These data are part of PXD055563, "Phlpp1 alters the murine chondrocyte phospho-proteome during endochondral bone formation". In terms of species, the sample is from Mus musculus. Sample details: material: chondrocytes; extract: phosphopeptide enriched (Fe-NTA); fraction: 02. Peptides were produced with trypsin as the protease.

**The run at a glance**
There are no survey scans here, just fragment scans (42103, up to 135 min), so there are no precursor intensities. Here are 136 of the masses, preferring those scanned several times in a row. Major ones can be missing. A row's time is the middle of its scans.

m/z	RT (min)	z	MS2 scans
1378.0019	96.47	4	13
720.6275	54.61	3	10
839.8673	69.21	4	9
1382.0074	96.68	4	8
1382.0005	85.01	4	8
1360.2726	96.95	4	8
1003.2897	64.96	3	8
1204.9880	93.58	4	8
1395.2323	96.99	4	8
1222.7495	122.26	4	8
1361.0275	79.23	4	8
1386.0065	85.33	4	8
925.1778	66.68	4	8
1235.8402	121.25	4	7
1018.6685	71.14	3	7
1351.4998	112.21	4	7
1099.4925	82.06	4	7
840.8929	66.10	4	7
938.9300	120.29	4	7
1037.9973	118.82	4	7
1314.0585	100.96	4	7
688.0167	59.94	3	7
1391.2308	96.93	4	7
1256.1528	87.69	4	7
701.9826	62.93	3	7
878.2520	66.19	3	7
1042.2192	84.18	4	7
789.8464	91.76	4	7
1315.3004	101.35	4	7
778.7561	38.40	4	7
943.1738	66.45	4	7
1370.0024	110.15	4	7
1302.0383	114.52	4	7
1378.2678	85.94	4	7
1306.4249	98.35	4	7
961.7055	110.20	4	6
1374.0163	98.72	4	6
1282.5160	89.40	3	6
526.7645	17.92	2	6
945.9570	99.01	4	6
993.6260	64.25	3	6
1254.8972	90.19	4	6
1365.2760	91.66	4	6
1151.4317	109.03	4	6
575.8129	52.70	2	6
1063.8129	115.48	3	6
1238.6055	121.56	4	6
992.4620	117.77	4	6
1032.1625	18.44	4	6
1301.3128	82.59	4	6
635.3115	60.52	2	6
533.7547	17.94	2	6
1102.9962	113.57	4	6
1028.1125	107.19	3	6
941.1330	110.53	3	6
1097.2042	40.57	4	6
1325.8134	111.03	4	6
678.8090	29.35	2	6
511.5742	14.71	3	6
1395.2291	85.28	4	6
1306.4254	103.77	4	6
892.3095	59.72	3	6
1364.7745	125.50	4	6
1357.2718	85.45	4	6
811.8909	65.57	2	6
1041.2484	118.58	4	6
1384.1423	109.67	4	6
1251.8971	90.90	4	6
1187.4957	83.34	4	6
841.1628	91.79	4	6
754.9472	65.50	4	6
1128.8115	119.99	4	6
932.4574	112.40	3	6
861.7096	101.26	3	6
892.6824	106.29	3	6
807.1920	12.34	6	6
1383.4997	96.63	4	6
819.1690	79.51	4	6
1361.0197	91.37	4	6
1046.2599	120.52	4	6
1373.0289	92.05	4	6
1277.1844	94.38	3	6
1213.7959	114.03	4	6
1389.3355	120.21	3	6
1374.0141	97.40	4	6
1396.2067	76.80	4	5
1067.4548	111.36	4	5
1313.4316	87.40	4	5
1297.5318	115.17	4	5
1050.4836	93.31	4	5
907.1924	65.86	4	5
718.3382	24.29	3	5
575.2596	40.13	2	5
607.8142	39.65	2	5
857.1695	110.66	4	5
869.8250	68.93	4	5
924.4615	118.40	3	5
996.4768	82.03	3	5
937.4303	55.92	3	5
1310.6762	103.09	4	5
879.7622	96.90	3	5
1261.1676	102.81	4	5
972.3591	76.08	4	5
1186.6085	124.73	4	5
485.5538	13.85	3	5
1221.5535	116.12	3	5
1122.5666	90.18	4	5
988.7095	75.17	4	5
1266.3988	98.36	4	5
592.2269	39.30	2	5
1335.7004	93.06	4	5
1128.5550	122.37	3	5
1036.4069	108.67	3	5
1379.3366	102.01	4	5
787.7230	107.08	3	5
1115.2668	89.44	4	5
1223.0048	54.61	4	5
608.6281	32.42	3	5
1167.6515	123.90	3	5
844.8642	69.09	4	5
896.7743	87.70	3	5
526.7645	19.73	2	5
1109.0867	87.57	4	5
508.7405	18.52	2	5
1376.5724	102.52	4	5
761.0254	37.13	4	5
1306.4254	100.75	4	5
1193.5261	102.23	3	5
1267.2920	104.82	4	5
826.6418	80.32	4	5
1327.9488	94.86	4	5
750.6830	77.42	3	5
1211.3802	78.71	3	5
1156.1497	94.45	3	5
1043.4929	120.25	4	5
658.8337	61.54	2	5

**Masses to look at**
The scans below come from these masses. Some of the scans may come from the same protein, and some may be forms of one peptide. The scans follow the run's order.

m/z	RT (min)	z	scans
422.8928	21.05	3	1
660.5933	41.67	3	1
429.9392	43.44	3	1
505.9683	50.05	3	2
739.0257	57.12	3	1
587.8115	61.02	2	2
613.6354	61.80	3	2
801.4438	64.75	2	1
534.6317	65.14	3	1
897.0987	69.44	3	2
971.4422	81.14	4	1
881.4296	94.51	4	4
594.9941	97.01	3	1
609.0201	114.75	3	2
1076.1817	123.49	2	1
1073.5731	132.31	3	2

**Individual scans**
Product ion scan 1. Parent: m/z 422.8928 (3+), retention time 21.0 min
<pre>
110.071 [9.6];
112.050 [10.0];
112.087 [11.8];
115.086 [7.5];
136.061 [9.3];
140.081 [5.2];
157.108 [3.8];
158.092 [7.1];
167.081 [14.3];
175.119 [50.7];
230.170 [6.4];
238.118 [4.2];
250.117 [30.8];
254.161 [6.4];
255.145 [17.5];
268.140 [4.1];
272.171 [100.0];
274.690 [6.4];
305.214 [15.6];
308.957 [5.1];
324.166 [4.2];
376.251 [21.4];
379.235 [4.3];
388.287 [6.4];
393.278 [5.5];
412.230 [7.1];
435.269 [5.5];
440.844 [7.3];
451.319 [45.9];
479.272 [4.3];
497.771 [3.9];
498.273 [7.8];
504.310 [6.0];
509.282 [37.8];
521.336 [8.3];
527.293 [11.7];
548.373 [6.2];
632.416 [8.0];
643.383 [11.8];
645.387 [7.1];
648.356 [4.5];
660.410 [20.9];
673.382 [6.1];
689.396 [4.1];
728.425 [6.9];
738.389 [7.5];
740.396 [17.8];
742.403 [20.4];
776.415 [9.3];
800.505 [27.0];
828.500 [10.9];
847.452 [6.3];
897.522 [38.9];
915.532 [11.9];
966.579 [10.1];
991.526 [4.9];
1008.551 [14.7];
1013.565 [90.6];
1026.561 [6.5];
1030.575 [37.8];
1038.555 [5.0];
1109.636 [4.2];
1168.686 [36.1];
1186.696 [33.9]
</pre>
Interpreted peaks: 175.119 [y1], 272.171 [y2], 376.251 [b1], 504.310 [b2], 660.410 [b3], 379.235 [b4 2+], 828.500 [b5], 157.108 [y1-H2O], 158.092 [y1-NH3], 254.161 [y2-H2O], 255.145 [y2-NH3], 412.230 [y4-H3PO4], 509.282 [y5-H3PO4], 643.383 [b3-NH3], 897.522 [b6-H3PO4], 632.416 [a3], 800.505 [a5], 112.087 [imm. R-NH3], 305.214 [cleaved tag]
Matches:
#1 (tmtpro)-AQRPAS(ph)PR (very high)

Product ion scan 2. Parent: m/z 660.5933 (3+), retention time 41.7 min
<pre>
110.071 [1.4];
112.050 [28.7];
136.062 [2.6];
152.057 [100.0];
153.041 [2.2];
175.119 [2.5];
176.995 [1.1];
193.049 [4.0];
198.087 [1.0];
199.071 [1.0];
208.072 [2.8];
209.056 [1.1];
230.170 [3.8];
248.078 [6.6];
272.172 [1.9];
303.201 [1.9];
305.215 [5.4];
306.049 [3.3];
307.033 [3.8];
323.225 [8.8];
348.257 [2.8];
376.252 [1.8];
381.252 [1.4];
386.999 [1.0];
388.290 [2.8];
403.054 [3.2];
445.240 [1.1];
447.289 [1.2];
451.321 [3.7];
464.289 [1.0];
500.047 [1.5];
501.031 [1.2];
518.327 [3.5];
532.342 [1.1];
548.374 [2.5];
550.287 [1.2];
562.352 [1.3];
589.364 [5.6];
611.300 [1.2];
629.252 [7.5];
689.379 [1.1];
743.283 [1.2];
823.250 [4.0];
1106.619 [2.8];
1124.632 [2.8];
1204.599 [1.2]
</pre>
Interpreted peaks: no assignments
Matches: none found

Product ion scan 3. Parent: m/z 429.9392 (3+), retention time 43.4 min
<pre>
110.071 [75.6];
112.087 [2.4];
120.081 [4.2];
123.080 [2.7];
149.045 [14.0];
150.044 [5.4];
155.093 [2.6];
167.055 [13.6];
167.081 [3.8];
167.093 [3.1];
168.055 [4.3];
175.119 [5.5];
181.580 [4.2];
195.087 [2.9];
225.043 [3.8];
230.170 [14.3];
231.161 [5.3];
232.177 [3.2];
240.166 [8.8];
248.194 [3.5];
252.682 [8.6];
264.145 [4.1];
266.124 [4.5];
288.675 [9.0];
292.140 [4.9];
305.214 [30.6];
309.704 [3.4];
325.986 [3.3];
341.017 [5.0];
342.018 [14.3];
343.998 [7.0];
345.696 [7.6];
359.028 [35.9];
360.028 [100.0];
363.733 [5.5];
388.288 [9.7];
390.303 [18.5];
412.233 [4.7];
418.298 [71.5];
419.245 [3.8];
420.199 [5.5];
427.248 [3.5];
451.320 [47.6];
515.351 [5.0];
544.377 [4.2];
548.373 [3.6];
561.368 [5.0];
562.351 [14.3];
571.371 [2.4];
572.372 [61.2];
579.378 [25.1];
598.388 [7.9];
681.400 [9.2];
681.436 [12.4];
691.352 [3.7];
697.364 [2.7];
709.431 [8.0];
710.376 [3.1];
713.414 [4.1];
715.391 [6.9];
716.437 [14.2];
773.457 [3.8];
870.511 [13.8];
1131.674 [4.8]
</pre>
Interpreted peaks: 451.320 [y1], 548.373 [y2], 870.511 [y6], 418.298 [b1], 419.245 [b6 2+], 427.248 [y6-NH3 2+], 390.303 [a1], 266.124 [internal-AGH], 292.140 [internal-HGP], 110.071 [imm. H], 305.214 [cleaved tag]
Matches:
#1 (tmtpro)-LAGHGPK(tmtpro) (moderate)

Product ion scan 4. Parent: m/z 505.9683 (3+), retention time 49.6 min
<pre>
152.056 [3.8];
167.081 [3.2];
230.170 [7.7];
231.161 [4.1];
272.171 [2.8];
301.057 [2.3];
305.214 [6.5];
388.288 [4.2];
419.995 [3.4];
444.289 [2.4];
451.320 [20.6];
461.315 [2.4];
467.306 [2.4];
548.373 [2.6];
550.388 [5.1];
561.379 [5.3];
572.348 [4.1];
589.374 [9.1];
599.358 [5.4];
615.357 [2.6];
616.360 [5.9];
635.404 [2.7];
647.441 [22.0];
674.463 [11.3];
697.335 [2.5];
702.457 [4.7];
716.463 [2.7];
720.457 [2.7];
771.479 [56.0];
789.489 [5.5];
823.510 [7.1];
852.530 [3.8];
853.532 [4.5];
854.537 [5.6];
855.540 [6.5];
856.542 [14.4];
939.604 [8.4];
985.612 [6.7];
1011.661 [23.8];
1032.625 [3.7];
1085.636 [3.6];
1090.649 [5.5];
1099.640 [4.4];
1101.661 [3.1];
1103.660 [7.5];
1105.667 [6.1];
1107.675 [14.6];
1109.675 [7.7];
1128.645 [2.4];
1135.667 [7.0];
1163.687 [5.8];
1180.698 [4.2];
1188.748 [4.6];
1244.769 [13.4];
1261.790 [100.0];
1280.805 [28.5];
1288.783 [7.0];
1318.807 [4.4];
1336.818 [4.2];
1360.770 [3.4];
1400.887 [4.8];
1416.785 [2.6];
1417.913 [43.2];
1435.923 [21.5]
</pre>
Interpreted peaks: 451.320 [y1], 550.388 [y2], 647.441 [y3], 461.315 [b1], 231.161 [b1 2+], 589.374 [b2], 702.457 [b3], 716.463 [y4-H3PO4], 572.348 [b2-NH3], 771.479 [b4-H3PO4], 561.379 [a2], 674.463 [a3], 305.214 [cleaved tag]
Matches:
#1 (tmtpro)-RQIS(ph)PVK(tmtpro) (very high)

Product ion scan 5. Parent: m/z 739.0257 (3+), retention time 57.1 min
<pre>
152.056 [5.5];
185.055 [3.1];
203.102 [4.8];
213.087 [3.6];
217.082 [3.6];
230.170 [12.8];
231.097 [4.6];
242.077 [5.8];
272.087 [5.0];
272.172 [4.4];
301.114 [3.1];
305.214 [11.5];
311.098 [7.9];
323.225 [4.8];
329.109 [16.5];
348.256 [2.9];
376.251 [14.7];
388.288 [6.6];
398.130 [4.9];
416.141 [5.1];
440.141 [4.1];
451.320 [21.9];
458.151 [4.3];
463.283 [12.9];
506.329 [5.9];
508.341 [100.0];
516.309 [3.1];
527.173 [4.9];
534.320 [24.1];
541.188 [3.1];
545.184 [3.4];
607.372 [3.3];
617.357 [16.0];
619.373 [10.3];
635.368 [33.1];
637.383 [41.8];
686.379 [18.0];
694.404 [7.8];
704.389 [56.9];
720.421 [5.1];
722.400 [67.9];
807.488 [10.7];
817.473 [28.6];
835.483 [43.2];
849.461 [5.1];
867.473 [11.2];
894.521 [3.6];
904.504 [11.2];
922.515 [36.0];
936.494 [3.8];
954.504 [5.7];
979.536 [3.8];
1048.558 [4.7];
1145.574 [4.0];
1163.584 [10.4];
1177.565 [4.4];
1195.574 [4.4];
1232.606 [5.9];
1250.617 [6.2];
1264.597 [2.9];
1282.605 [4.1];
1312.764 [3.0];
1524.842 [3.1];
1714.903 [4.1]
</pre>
Interpreted peaks: 451.320 [y1], 508.341 [y2], 637.383 [y3], 867.473 [y5], 954.504 [y6], 376.251 [b1], 463.283 [b2], 534.320 [b3], 635.368 [b4], 722.400 [b5], 835.483 [b6], 922.515 [b7], 979.536 [b8], 619.373 [y3-H2O], 720.421 [y4-H2O], 849.461 [y5-H2O], 936.494 [y6-H2O], 1195.574 [y9-H3PO4], 1282.605 [y10-H3PO4], 516.309 [b3-H2O], 617.357 [b4-H2O], 704.389 [b5-H2O], 817.473 [b6-H2O], 904.504 [b7-H2O], 1048.558 [b9-H3PO4], 1163.584 [b10-H3PO4], 1250.617 [b11-H3PO4], 348.256 [a1], 506.329 [a3], 607.372 [a4], 694.404 [a5], 807.488 [a6], 894.521 [a7], 203.102 [internal-ET-CO], 213.087 [internal-ET-H2O], 217.082 [internal-SE], 231.097 [internal-ET], 305.214 [cleaved tag]
Matches:
#1 (tmtpro)-ASATSLSGS(ph)DSETEGK(tmtpro) (high)

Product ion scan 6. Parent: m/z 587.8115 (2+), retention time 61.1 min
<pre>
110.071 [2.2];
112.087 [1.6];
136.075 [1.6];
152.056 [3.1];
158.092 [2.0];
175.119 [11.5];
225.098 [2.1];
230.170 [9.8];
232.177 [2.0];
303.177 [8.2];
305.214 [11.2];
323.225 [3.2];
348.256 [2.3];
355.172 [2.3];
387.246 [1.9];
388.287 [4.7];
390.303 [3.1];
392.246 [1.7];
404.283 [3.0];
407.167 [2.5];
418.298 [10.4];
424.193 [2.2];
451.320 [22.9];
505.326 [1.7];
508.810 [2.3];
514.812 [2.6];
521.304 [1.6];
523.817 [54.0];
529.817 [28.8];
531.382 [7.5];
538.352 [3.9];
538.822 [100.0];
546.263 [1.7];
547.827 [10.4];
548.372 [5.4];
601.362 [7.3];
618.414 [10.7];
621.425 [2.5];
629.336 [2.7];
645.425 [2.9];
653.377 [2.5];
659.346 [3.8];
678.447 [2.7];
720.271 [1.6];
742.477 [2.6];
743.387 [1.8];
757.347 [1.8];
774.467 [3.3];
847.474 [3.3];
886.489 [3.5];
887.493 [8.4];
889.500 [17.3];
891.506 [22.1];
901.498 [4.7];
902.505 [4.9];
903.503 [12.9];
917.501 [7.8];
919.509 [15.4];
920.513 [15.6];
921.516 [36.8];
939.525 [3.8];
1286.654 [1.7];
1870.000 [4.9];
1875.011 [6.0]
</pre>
Interpreted peaks: 175.119 [y1], 303.177 [y2], 418.298 [b1], 531.382 [b2], 618.414 [b3], 158.092 [y1-NH3], 546.263 [y5-H3PO4], 659.346 [y6-H3PO4], 774.467 [b5-H3PO4], 390.303 [a1], 538.822 [prec-H3PO4 2+], 112.087 [imm. R-NH3], 305.214 [cleaved tag]
Matches:
#1 (tmtpro)-LLSSS(ph)QR (very low)
#2 (tmtpro)-LLSS(ph)SQR (very low)
Positional isomers that this scan does not fully resolve.

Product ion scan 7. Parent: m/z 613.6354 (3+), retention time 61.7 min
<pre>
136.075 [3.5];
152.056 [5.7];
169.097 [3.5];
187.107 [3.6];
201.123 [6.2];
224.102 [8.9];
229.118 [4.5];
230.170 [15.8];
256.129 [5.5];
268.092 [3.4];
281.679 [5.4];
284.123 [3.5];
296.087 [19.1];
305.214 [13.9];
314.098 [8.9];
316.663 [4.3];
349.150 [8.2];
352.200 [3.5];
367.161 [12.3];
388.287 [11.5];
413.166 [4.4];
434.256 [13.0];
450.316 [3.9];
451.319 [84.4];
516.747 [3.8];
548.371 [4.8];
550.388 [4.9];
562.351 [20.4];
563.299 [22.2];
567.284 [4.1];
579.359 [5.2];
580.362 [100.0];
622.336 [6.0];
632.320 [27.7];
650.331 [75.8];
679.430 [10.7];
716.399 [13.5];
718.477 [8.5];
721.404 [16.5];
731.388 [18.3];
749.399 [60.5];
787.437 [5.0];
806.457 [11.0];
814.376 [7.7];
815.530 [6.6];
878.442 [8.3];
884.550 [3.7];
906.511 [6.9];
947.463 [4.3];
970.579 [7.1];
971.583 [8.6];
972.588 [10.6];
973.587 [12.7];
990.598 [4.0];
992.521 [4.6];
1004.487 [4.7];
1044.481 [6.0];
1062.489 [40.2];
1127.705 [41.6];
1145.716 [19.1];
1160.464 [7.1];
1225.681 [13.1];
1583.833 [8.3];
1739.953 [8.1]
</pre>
Interpreted peaks: 451.319 [y1], 580.362 [y2], 679.430 [y3], 434.256 [b1], 563.299 [b2], 650.331 [b3], 749.399 [b4], 878.442 [b5], 1160.464 [b7], 562.351 [y2-H2O], 281.679 [y2-H2O 2+], 992.521 [y6-H3PO4], 632.320 [b3-H2O], 731.388 [b4-H2O], 947.463 [b6-H3PO4], 1062.489 [b7-H3PO4], 622.336 [a3], 721.404 [a4], 169.097 [internal-SV-H2O], 187.107 [internal-SV], 201.123 [internal-VE-CO], 229.118 [internal-VE], 305.214 [cleaved tag]
Matches:
#1 (tmtpro)-EESVES(ph)DVEK(tmtpro) (very high)

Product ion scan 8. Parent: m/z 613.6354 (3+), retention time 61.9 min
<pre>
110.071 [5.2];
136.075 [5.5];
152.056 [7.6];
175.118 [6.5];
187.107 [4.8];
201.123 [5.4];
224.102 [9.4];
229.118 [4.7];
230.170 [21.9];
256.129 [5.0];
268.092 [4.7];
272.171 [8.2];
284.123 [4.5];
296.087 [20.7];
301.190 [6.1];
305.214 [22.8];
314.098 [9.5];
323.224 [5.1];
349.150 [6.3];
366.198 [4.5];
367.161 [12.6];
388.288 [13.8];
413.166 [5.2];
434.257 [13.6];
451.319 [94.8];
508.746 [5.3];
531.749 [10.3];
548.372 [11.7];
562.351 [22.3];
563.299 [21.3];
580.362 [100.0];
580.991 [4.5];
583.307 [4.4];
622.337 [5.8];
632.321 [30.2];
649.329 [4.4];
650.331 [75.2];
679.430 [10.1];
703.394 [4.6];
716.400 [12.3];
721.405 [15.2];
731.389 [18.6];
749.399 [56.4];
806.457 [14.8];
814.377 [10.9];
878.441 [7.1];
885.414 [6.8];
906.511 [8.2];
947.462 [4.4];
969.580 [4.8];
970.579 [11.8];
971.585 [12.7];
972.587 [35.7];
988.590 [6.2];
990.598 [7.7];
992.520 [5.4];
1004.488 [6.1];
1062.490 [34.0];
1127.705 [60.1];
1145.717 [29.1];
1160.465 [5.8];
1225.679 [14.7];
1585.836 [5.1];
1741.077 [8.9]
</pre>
The same precursor as scan 7 and at about the same time. Recurring here: that scan's b2, b3, b4, b5, b7, y1, y2 and y3.
Interpreted peaks: 451.319 [y1], 580.362 [y2], 679.430 [y3], 434.257 [b1], 563.299 [b2], 650.331 [b3], 749.399 [b4], 878.441 [b5], 1160.465 [b7], 562.351 [y2-H2O], 992.520 [y6-H3PO4], 632.321 [b3-H2O], 731.389 [b4-H2O], 947.462 [b6-H3PO4], 1062.490 [b7-H3PO4], 622.337 [a3], 721.405 [a4], 187.107 [internal-SV], 201.123 [internal-VE-CO], 229.118 [internal-VE], 305.214 [cleaved tag]
Matches:
#1 (tmtpro)-EESVES(ph)DVEK(tmtpro) (very high)

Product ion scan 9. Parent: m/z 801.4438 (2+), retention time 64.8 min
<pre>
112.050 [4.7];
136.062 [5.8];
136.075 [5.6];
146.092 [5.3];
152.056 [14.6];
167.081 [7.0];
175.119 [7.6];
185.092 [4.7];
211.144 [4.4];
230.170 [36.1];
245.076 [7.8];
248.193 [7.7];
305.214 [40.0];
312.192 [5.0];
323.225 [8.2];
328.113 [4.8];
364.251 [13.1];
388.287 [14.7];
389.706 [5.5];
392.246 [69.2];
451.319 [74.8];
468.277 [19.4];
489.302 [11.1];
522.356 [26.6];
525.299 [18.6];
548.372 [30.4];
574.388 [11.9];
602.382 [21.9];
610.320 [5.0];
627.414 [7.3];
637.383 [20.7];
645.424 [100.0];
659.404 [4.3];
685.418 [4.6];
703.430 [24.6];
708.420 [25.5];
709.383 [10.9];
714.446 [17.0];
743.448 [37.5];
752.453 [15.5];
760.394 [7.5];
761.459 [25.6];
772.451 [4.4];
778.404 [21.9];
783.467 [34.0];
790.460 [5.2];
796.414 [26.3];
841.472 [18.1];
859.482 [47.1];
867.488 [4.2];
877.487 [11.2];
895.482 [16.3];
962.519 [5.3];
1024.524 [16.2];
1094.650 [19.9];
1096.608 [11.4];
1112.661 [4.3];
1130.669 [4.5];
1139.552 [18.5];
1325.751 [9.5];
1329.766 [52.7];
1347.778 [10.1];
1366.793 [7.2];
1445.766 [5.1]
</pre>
Interpreted peaks: 451.319 [y1], 548.372 [y2], 645.424 [y3], 392.246 [b1], 489.302 [b2], 602.382 [b3], 703.430 [b4], 790.460 [b5], 627.414 [y3-H2O], 714.446 [y4-H3PO4], 1112.661 [y8-H3PO4], 685.418 [b4-H2O], 772.451 [b5-H2O], 859.482 [b6-H3PO4], 364.251 [a1], 574.388 [a3], 752.453 [prec-H3PO4 2+], 312.192 [internal-PIT], 305.214 [cleaved tag]
Matches:
#1 (tmtpro)-SPITSS(ph)PPK(tmtpro) (very high)

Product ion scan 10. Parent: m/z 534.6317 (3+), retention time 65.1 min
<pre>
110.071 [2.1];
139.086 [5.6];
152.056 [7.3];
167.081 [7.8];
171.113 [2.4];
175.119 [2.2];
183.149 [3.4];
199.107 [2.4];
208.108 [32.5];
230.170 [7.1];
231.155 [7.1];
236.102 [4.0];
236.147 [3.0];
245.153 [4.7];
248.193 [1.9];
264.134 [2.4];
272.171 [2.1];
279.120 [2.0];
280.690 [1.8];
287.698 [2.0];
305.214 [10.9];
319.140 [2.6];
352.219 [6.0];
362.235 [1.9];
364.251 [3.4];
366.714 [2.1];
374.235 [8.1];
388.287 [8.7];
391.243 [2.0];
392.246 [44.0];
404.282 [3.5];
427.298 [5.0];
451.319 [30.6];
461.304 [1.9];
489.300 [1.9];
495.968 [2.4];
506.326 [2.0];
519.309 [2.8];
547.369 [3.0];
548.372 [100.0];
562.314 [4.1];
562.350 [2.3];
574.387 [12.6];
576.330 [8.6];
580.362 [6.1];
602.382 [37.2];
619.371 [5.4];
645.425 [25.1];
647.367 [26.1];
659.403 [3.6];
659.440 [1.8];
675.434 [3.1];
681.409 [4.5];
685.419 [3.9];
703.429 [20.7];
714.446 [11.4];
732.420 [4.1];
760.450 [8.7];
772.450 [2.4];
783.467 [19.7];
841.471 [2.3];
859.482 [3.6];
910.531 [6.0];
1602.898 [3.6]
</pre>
The same neutral mass as scan 9, at another charge and at about the same time. Shared peaks include that scan's b1, b2, b3, b4, y1, y2 and y3.
Interpreted peaks: 451.319 [y1], 548.372 [y2], 645.425 [y3], 392.246 [b1], 489.300 [b2], 602.382 [b3], 703.429 [b4], 714.446 [y4-H3PO4], 685.419 [b4-H2O], 772.450 [b5-H2O], 859.482 [b6-H3PO4], 364.251 [a1], 461.304 [a2], 574.387 [a3], 675.434 [a4], 305.214 [cleaved tag]
Matches:
#1 (tmtpro)-SPITSS(ph)PPK(tmtpro) (high)
#2 (tmtpro)-SPITS(ph)SPPK(tmtpro) (very low)
Positional isomers that this scan does not fully resolve.

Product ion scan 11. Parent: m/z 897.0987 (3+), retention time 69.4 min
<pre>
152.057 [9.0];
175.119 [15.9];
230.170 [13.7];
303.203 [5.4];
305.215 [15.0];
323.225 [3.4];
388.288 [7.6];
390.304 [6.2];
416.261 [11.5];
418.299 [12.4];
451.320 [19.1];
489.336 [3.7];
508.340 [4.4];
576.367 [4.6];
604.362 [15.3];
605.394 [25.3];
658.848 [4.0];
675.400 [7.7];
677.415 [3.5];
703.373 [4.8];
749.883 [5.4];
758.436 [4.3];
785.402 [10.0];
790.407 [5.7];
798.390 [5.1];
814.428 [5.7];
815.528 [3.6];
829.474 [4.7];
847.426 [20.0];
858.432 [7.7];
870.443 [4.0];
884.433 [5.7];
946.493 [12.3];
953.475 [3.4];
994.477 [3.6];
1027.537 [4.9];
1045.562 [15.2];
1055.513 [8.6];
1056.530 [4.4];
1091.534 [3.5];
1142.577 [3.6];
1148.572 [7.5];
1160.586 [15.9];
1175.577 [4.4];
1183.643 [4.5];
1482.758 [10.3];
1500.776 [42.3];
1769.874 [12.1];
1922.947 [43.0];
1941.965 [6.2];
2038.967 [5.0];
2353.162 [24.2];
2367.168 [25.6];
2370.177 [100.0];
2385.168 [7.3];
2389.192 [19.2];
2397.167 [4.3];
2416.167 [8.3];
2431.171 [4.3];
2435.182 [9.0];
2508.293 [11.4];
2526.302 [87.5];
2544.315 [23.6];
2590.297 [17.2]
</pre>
Interpreted peaks: 175.119 [y1], 416.261 [y3], 703.373 [y6], 790.407 [y7], 847.426 [y8], 946.493 [y9], 1045.562 [y10], 1160.586 [y11], 658.848 [y12 2+], 1500.776 [y14], 418.299 [b1], 489.336 [b2], 604.362 [b3], 675.400 [b4], 1142.577 [y11-H2O], 1482.758 [y14-H2O], 785.402 [y15-H3PO4 2+], 1769.874 [y17-H3PO4], 994.477 [y19-H3PO4 2+], 758.436 [b5-CH4SO], 829.474 [b6-CH4SO], 1091.534 [b8-H3PO4], 390.304 [a1], 576.367 [a3], 305.215 [cleaved tag]
Matches:
#1 (tmtpro)-LADAM(ox)AES(ph)PSRDVVGSGTELQR (high)

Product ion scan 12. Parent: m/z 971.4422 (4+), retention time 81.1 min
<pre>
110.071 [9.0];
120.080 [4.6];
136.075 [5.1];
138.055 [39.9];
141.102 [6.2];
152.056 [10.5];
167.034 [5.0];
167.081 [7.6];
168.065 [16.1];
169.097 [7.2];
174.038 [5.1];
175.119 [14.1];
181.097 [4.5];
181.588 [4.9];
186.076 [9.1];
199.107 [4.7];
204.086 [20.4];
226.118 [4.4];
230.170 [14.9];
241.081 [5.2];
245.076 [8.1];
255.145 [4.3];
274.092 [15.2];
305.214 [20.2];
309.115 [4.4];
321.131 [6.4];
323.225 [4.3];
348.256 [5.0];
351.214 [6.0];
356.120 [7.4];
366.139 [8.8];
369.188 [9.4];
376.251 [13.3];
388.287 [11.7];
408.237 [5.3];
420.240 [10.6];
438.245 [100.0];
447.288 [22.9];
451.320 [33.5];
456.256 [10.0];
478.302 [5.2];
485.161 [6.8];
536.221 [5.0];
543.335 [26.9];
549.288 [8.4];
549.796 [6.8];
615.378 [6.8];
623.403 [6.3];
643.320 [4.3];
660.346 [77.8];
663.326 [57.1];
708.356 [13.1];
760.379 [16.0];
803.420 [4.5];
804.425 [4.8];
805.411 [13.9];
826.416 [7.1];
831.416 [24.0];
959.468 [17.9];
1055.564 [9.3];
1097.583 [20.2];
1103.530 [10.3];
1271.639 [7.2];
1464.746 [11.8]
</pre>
Interpreted peaks: 175.119 [y1], 536.221 [y4], 420.240 [b1], 549.288 [b2], 663.326 [b3], 760.379 [b4], 831.416 [b5], 959.468 [b6], 1103.530 [b8], 255.145 [y2-NH3], 438.245 [y4-H3PO4], 366.139 [y6-NH3 2+], 1097.583 [y10-H3PO4], 803.420 [a5], 351.214 [internal-PPR], 660.346 [internal-PPRPPD], 305.214 [cleaved tag]
Matches:
#1 (tmtpro)-DENPAQSGVGGSGDEVPPPTLPS(ph)DPPRPPDPS(ph)PR (low)
#2 (tmtpro)-DENPAQSGVGGS(ph)GDEVPPPTLPSDPPRPPDPS(ph)PR (very low)
#3 (tmtpro)-DENPAQSGVGGSGDEVPPPT(ph)LPSDPPRPPDPS(ph)PR (very low)
Positional isomers that this scan does not fully resolve.

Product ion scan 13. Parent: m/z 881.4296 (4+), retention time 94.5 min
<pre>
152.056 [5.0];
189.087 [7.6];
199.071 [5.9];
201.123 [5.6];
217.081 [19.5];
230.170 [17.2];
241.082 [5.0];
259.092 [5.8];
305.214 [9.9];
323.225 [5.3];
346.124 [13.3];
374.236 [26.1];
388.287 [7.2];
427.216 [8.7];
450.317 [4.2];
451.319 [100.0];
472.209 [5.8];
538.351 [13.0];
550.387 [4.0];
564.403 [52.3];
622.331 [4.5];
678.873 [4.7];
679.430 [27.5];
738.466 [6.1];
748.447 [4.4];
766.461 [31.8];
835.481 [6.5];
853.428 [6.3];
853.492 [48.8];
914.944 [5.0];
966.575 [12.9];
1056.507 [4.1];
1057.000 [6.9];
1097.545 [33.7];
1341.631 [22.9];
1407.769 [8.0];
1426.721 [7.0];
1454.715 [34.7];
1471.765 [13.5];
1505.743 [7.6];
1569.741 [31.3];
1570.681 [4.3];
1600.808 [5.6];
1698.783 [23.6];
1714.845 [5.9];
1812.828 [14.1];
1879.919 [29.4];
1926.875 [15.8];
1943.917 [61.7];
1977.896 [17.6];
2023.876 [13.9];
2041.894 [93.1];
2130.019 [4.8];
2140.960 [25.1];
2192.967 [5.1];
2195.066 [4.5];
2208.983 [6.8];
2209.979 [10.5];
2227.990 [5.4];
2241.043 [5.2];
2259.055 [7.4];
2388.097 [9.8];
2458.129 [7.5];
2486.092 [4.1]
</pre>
Interpreted peaks: 451.319 [y1], 564.403 [y2], 679.430 [y3], 766.461 [y4], 853.492 [y5], 966.575 [y6], 472.209 [b1], 853.428 [b4], 427.216 [b4 2+], 1097.545 [b6], 1341.631 [b8], 1454.715 [b9], 1569.741 [b10], 1698.783 [b11], 1812.828 [b12], 1926.875 [b13], 2041.894 [b14], 2140.960 [b15], 2227.990 [b16], 2486.092 [b18], 748.447 [y4-H2O], 835.481 [y5-H2O], 622.331 [b8-H3PO4 2+], 678.873 [b9-H3PO4 2+], 1471.765 [b10-H3PO4], 1505.743 [b10-CH4SO], 1600.808 [b11-H3PO4], 1714.845 [b12-H3PO4], 914.944 [b13-H3PO4 2+], 1943.917 [b14-H3PO4], 1977.896 [b14-CH4SO], 2023.876 [b14-H2O], 2130.019 [b16-H3PO4], 2209.979 [b16-H2O], 2259.055 [b17-H3PO4], 2388.097 [b18-H3PO4], 1426.721 [a9], 189.087 [internal-SE-CO], 199.071 [internal-SE-H2O], 201.123 [internal-LS], 217.081 [internal-SE], 241.082 [internal-EE-H2O], 259.092 [internal-EE], 346.124 [internal-SEE], 305.214 [cleaved tag]
Matches:
#1 (tmtpro)-S(ph)PQRPFPM(ox)IDENNDVSEEALSSDIK(tmtpro) (very high)

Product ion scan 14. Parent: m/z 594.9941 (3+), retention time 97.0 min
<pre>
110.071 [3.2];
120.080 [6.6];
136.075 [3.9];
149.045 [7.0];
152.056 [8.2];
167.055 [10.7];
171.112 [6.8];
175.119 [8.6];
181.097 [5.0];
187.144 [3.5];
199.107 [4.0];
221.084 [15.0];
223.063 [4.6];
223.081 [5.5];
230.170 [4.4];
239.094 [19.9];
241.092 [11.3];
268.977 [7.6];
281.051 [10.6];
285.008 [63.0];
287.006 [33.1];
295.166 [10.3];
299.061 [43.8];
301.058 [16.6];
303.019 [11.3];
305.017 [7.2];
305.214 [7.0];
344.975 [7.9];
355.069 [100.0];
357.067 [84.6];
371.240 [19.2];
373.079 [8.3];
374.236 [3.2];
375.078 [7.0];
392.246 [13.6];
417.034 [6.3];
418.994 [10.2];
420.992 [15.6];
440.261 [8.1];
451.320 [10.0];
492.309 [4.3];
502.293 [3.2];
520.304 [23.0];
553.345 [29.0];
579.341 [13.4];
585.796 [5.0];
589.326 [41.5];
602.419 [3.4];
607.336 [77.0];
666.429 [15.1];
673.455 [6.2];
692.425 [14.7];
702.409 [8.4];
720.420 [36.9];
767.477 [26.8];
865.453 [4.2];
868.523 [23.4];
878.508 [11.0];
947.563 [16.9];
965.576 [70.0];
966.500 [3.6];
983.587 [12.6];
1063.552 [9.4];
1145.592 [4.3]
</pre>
Interpreted peaks: 175.119 [y1], 371.240 [y3], 865.453 [y7], 966.500 [y8], 1063.552 [y9], 392.246 [b1], 520.304 [b2], 607.336 [b3], 720.420 [b4], 440.261 [y4-H3PO4], 553.345 [y5-H3PO4], 666.429 [y6-H3PO4], 767.477 [y7-H3PO4], 868.523 [y8-H3PO4], 965.576 [y9-H3PO4], 502.293 [b2-H2O], 702.409 [b4-H2O], 492.309 [a2], 579.341 [a3], 692.425 [a4], 171.112 [internal-PT-CO], 181.097 [internal-PT-H2O], 199.107 [internal-PT], 305.214 [cleaved tag]
Matches:
#1 (tmtpro)-SQSLPTTLLS(ph)PVR (very high)

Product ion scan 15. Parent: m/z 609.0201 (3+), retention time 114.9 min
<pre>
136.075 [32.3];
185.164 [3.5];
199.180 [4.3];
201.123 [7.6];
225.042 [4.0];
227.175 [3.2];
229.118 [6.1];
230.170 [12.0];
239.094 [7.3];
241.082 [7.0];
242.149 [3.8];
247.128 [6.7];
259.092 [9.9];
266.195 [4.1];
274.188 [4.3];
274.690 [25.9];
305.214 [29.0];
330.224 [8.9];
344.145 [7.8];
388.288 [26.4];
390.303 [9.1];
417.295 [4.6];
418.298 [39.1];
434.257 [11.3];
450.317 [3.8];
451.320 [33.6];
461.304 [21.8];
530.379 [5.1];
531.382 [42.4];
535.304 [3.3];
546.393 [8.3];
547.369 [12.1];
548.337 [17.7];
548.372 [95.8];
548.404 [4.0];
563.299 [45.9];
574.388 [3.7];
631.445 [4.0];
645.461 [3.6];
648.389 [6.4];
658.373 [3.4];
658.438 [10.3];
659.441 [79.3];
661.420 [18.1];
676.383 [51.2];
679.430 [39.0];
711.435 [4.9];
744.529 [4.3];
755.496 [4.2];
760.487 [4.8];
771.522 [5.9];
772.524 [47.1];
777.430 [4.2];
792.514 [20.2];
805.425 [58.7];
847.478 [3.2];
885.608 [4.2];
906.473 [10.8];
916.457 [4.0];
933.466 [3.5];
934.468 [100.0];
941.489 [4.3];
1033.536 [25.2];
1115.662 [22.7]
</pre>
Interpreted peaks: 247.128 [y2], 679.430 [y3], 792.514 [y4], 434.257 [b1], 563.299 [b2], 676.383 [b3], 805.425 [b4], 934.468 [b5], 1033.536 [b6], 847.478 [b9 2+], 229.118 [y2-H2O], 661.420 [y3-H2O], 658.373 [b3-H2O], 916.457 [b5-H2O], 535.304 [a2], 648.389 [a3], 777.430 [a4], 906.473 [a5], 645.461 [internal-VIK(tmtpro)], 760.487 [internal-VIK(tmtpro)D], 305.214 [cleaved tag]
Matches:
#1 (tmtpro)-EELEEVIK(tmtpro)DI (very high)
Probably mixed in: (tmtpro)-IIQLLDDYPK(tmtpro) (3+, m/z 609.37): 451.320 [y1], 531.382 [b2], 548.372 [y2], 659.441 [b3], 711.435 [y3], 772.524 [b4], 885.608 [b5], 941.489 [y5], 1115.662 [b7]

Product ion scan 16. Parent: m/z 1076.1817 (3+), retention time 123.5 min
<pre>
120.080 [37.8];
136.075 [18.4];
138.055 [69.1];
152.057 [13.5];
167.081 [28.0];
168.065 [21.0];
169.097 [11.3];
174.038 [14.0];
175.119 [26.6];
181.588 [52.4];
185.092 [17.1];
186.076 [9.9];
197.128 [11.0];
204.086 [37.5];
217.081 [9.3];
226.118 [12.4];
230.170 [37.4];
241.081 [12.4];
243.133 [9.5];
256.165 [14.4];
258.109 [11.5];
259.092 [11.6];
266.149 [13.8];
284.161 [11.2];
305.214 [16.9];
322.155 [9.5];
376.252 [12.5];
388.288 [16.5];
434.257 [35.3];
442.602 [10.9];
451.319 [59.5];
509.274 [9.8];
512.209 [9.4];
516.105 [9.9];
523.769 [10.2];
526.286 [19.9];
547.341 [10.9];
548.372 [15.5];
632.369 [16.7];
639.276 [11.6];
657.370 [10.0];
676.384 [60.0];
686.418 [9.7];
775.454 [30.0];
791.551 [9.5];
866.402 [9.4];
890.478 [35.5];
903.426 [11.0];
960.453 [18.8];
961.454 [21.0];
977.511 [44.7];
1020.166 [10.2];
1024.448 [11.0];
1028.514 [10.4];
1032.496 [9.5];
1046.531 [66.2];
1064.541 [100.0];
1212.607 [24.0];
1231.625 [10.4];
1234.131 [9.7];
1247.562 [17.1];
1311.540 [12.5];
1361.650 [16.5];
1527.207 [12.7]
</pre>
Interpreted peaks: 175.119 [y1], 322.155 [y2], 434.257 [b1], 547.341 [b2], 676.384 [b3], 775.454 [b4], 890.478 [b5], 977.511 [b6], 1064.541 [b7], 1024.448 [y9-H3PO4], 1046.531 [b7-H2O], 266.149 [internal-PSV-H2O], 284.161 [internal-PSV], 526.286 [internal-PSVLE], 120.080 [imm. F], 305.214 [cleaved tag]
Matches:
#1 (tmtpro)-EIEVDSSPSVLEILDTAGTEQFAS(ph)M(ox)R via the M+2 peak (low)
#2 (tmtpro)-EIEVDSSPSVLEILDTAGT(ph)EQFASM(ox)R via the M+2 peak (very low)
#3 (tmtpro)-EIEVDSSPS(ph)VLEILDTAGTEQFASM(ox)R via the M+2 peak (very low)
#4 (tmtpro)-EIEVDSSPSVLEILDT(ph)AGTEQFASM(ox)R via the M+2 peak (very low)
Positional isomers that this scan does not fully resolve.

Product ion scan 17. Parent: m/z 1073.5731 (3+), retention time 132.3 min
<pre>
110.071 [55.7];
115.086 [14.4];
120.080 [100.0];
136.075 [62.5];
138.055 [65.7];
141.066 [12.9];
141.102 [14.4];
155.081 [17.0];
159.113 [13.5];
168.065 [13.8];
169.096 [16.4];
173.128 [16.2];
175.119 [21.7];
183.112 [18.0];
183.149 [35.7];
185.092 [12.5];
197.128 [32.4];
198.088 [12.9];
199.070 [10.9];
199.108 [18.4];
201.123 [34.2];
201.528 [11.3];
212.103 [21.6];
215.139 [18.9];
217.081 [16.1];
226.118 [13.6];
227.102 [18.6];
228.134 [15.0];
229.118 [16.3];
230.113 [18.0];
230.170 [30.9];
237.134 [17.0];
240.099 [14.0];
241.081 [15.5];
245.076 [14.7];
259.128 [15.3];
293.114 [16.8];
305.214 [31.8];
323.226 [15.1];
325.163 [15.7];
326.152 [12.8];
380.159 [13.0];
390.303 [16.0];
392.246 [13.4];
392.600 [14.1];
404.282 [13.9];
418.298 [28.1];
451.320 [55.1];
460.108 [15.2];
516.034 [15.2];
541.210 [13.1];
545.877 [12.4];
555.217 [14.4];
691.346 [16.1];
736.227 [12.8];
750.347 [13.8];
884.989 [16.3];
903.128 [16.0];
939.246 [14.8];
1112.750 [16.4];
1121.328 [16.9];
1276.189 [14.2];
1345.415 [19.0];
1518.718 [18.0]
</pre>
Interpreted peaks: no assignments
Matches: none found

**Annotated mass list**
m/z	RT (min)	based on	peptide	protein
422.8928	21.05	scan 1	(tmtpro)-AQRPAS(ph)PR	Slx4
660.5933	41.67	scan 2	not assigned	-
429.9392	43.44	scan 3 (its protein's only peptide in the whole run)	(tmtpro)-LAGHGPK(tmtpro) (uncertain)	Agl, if the peptide is right (rests on one peptide)
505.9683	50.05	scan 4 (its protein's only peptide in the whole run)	(tmtpro)-RQIS(ph)PVK(tmtpro)	Tdp1 (rests on one peptide)
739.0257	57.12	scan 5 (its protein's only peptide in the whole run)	(tmtpro)-ASATSLSGS(ph)DSETEGK(tmtpro)	Cmtr1 (rests on one peptide)
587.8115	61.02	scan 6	(tmtpro)-LLSSS(ph)QR (only a guess)	Slx4, if the peptide is right
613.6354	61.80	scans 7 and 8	(tmtpro)-EESVES(ph)DVEK(tmtpro)	Itprid2
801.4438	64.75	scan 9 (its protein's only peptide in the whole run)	(tmtpro)-SPITSS(ph)PPK(tmtpro)	Lin52 (rests on one peptide)
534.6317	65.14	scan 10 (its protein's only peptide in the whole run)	(tmtpro)-SPITSS(ph)PPK(tmtpro) (site uncertain)	Lin52 (rests on one peptide)
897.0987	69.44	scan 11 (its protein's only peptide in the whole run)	(tmtpro)-LADAM(ox)AES(ph)PSRDVVGSGTELQR	Bcas3 (rests on one peptide)
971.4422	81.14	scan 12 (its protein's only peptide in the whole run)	(tmtpro)-DENPAQSGVGGSGDEVPPPTLPS(ph)DPPRPPDPS(ph)PR (site uncertain)	Usp27x (rests on one peptide)
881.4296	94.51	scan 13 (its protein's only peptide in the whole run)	(tmtpro)-S(ph)PQRPFPM(ox)IDENNDVSEEALSSDIK(tmtpro)	Swi5 (or a close relative) (rests on one peptide)
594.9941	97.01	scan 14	(tmtpro)-SQSLPTTLLS(ph)PVR	Itprid2
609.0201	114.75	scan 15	(tmtpro)-EELEEVIK(tmtpro)DI	Psma5
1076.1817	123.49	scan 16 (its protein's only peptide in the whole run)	(tmtpro)-EIEVDSSPSVLEILDTAGTEQFAS(ph)M(ox)R via the M+2 peak (site uncertain)	Rap2a (or a close relative) (rests on one peptide)
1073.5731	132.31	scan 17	not assigned	-

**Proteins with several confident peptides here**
- Scans 7, 8 and 14: 2 peptides of Protein ITPRID2 (Itprid2, Q922B9). These scans cover residues 638-647 and 736-748 of its 1252 residues.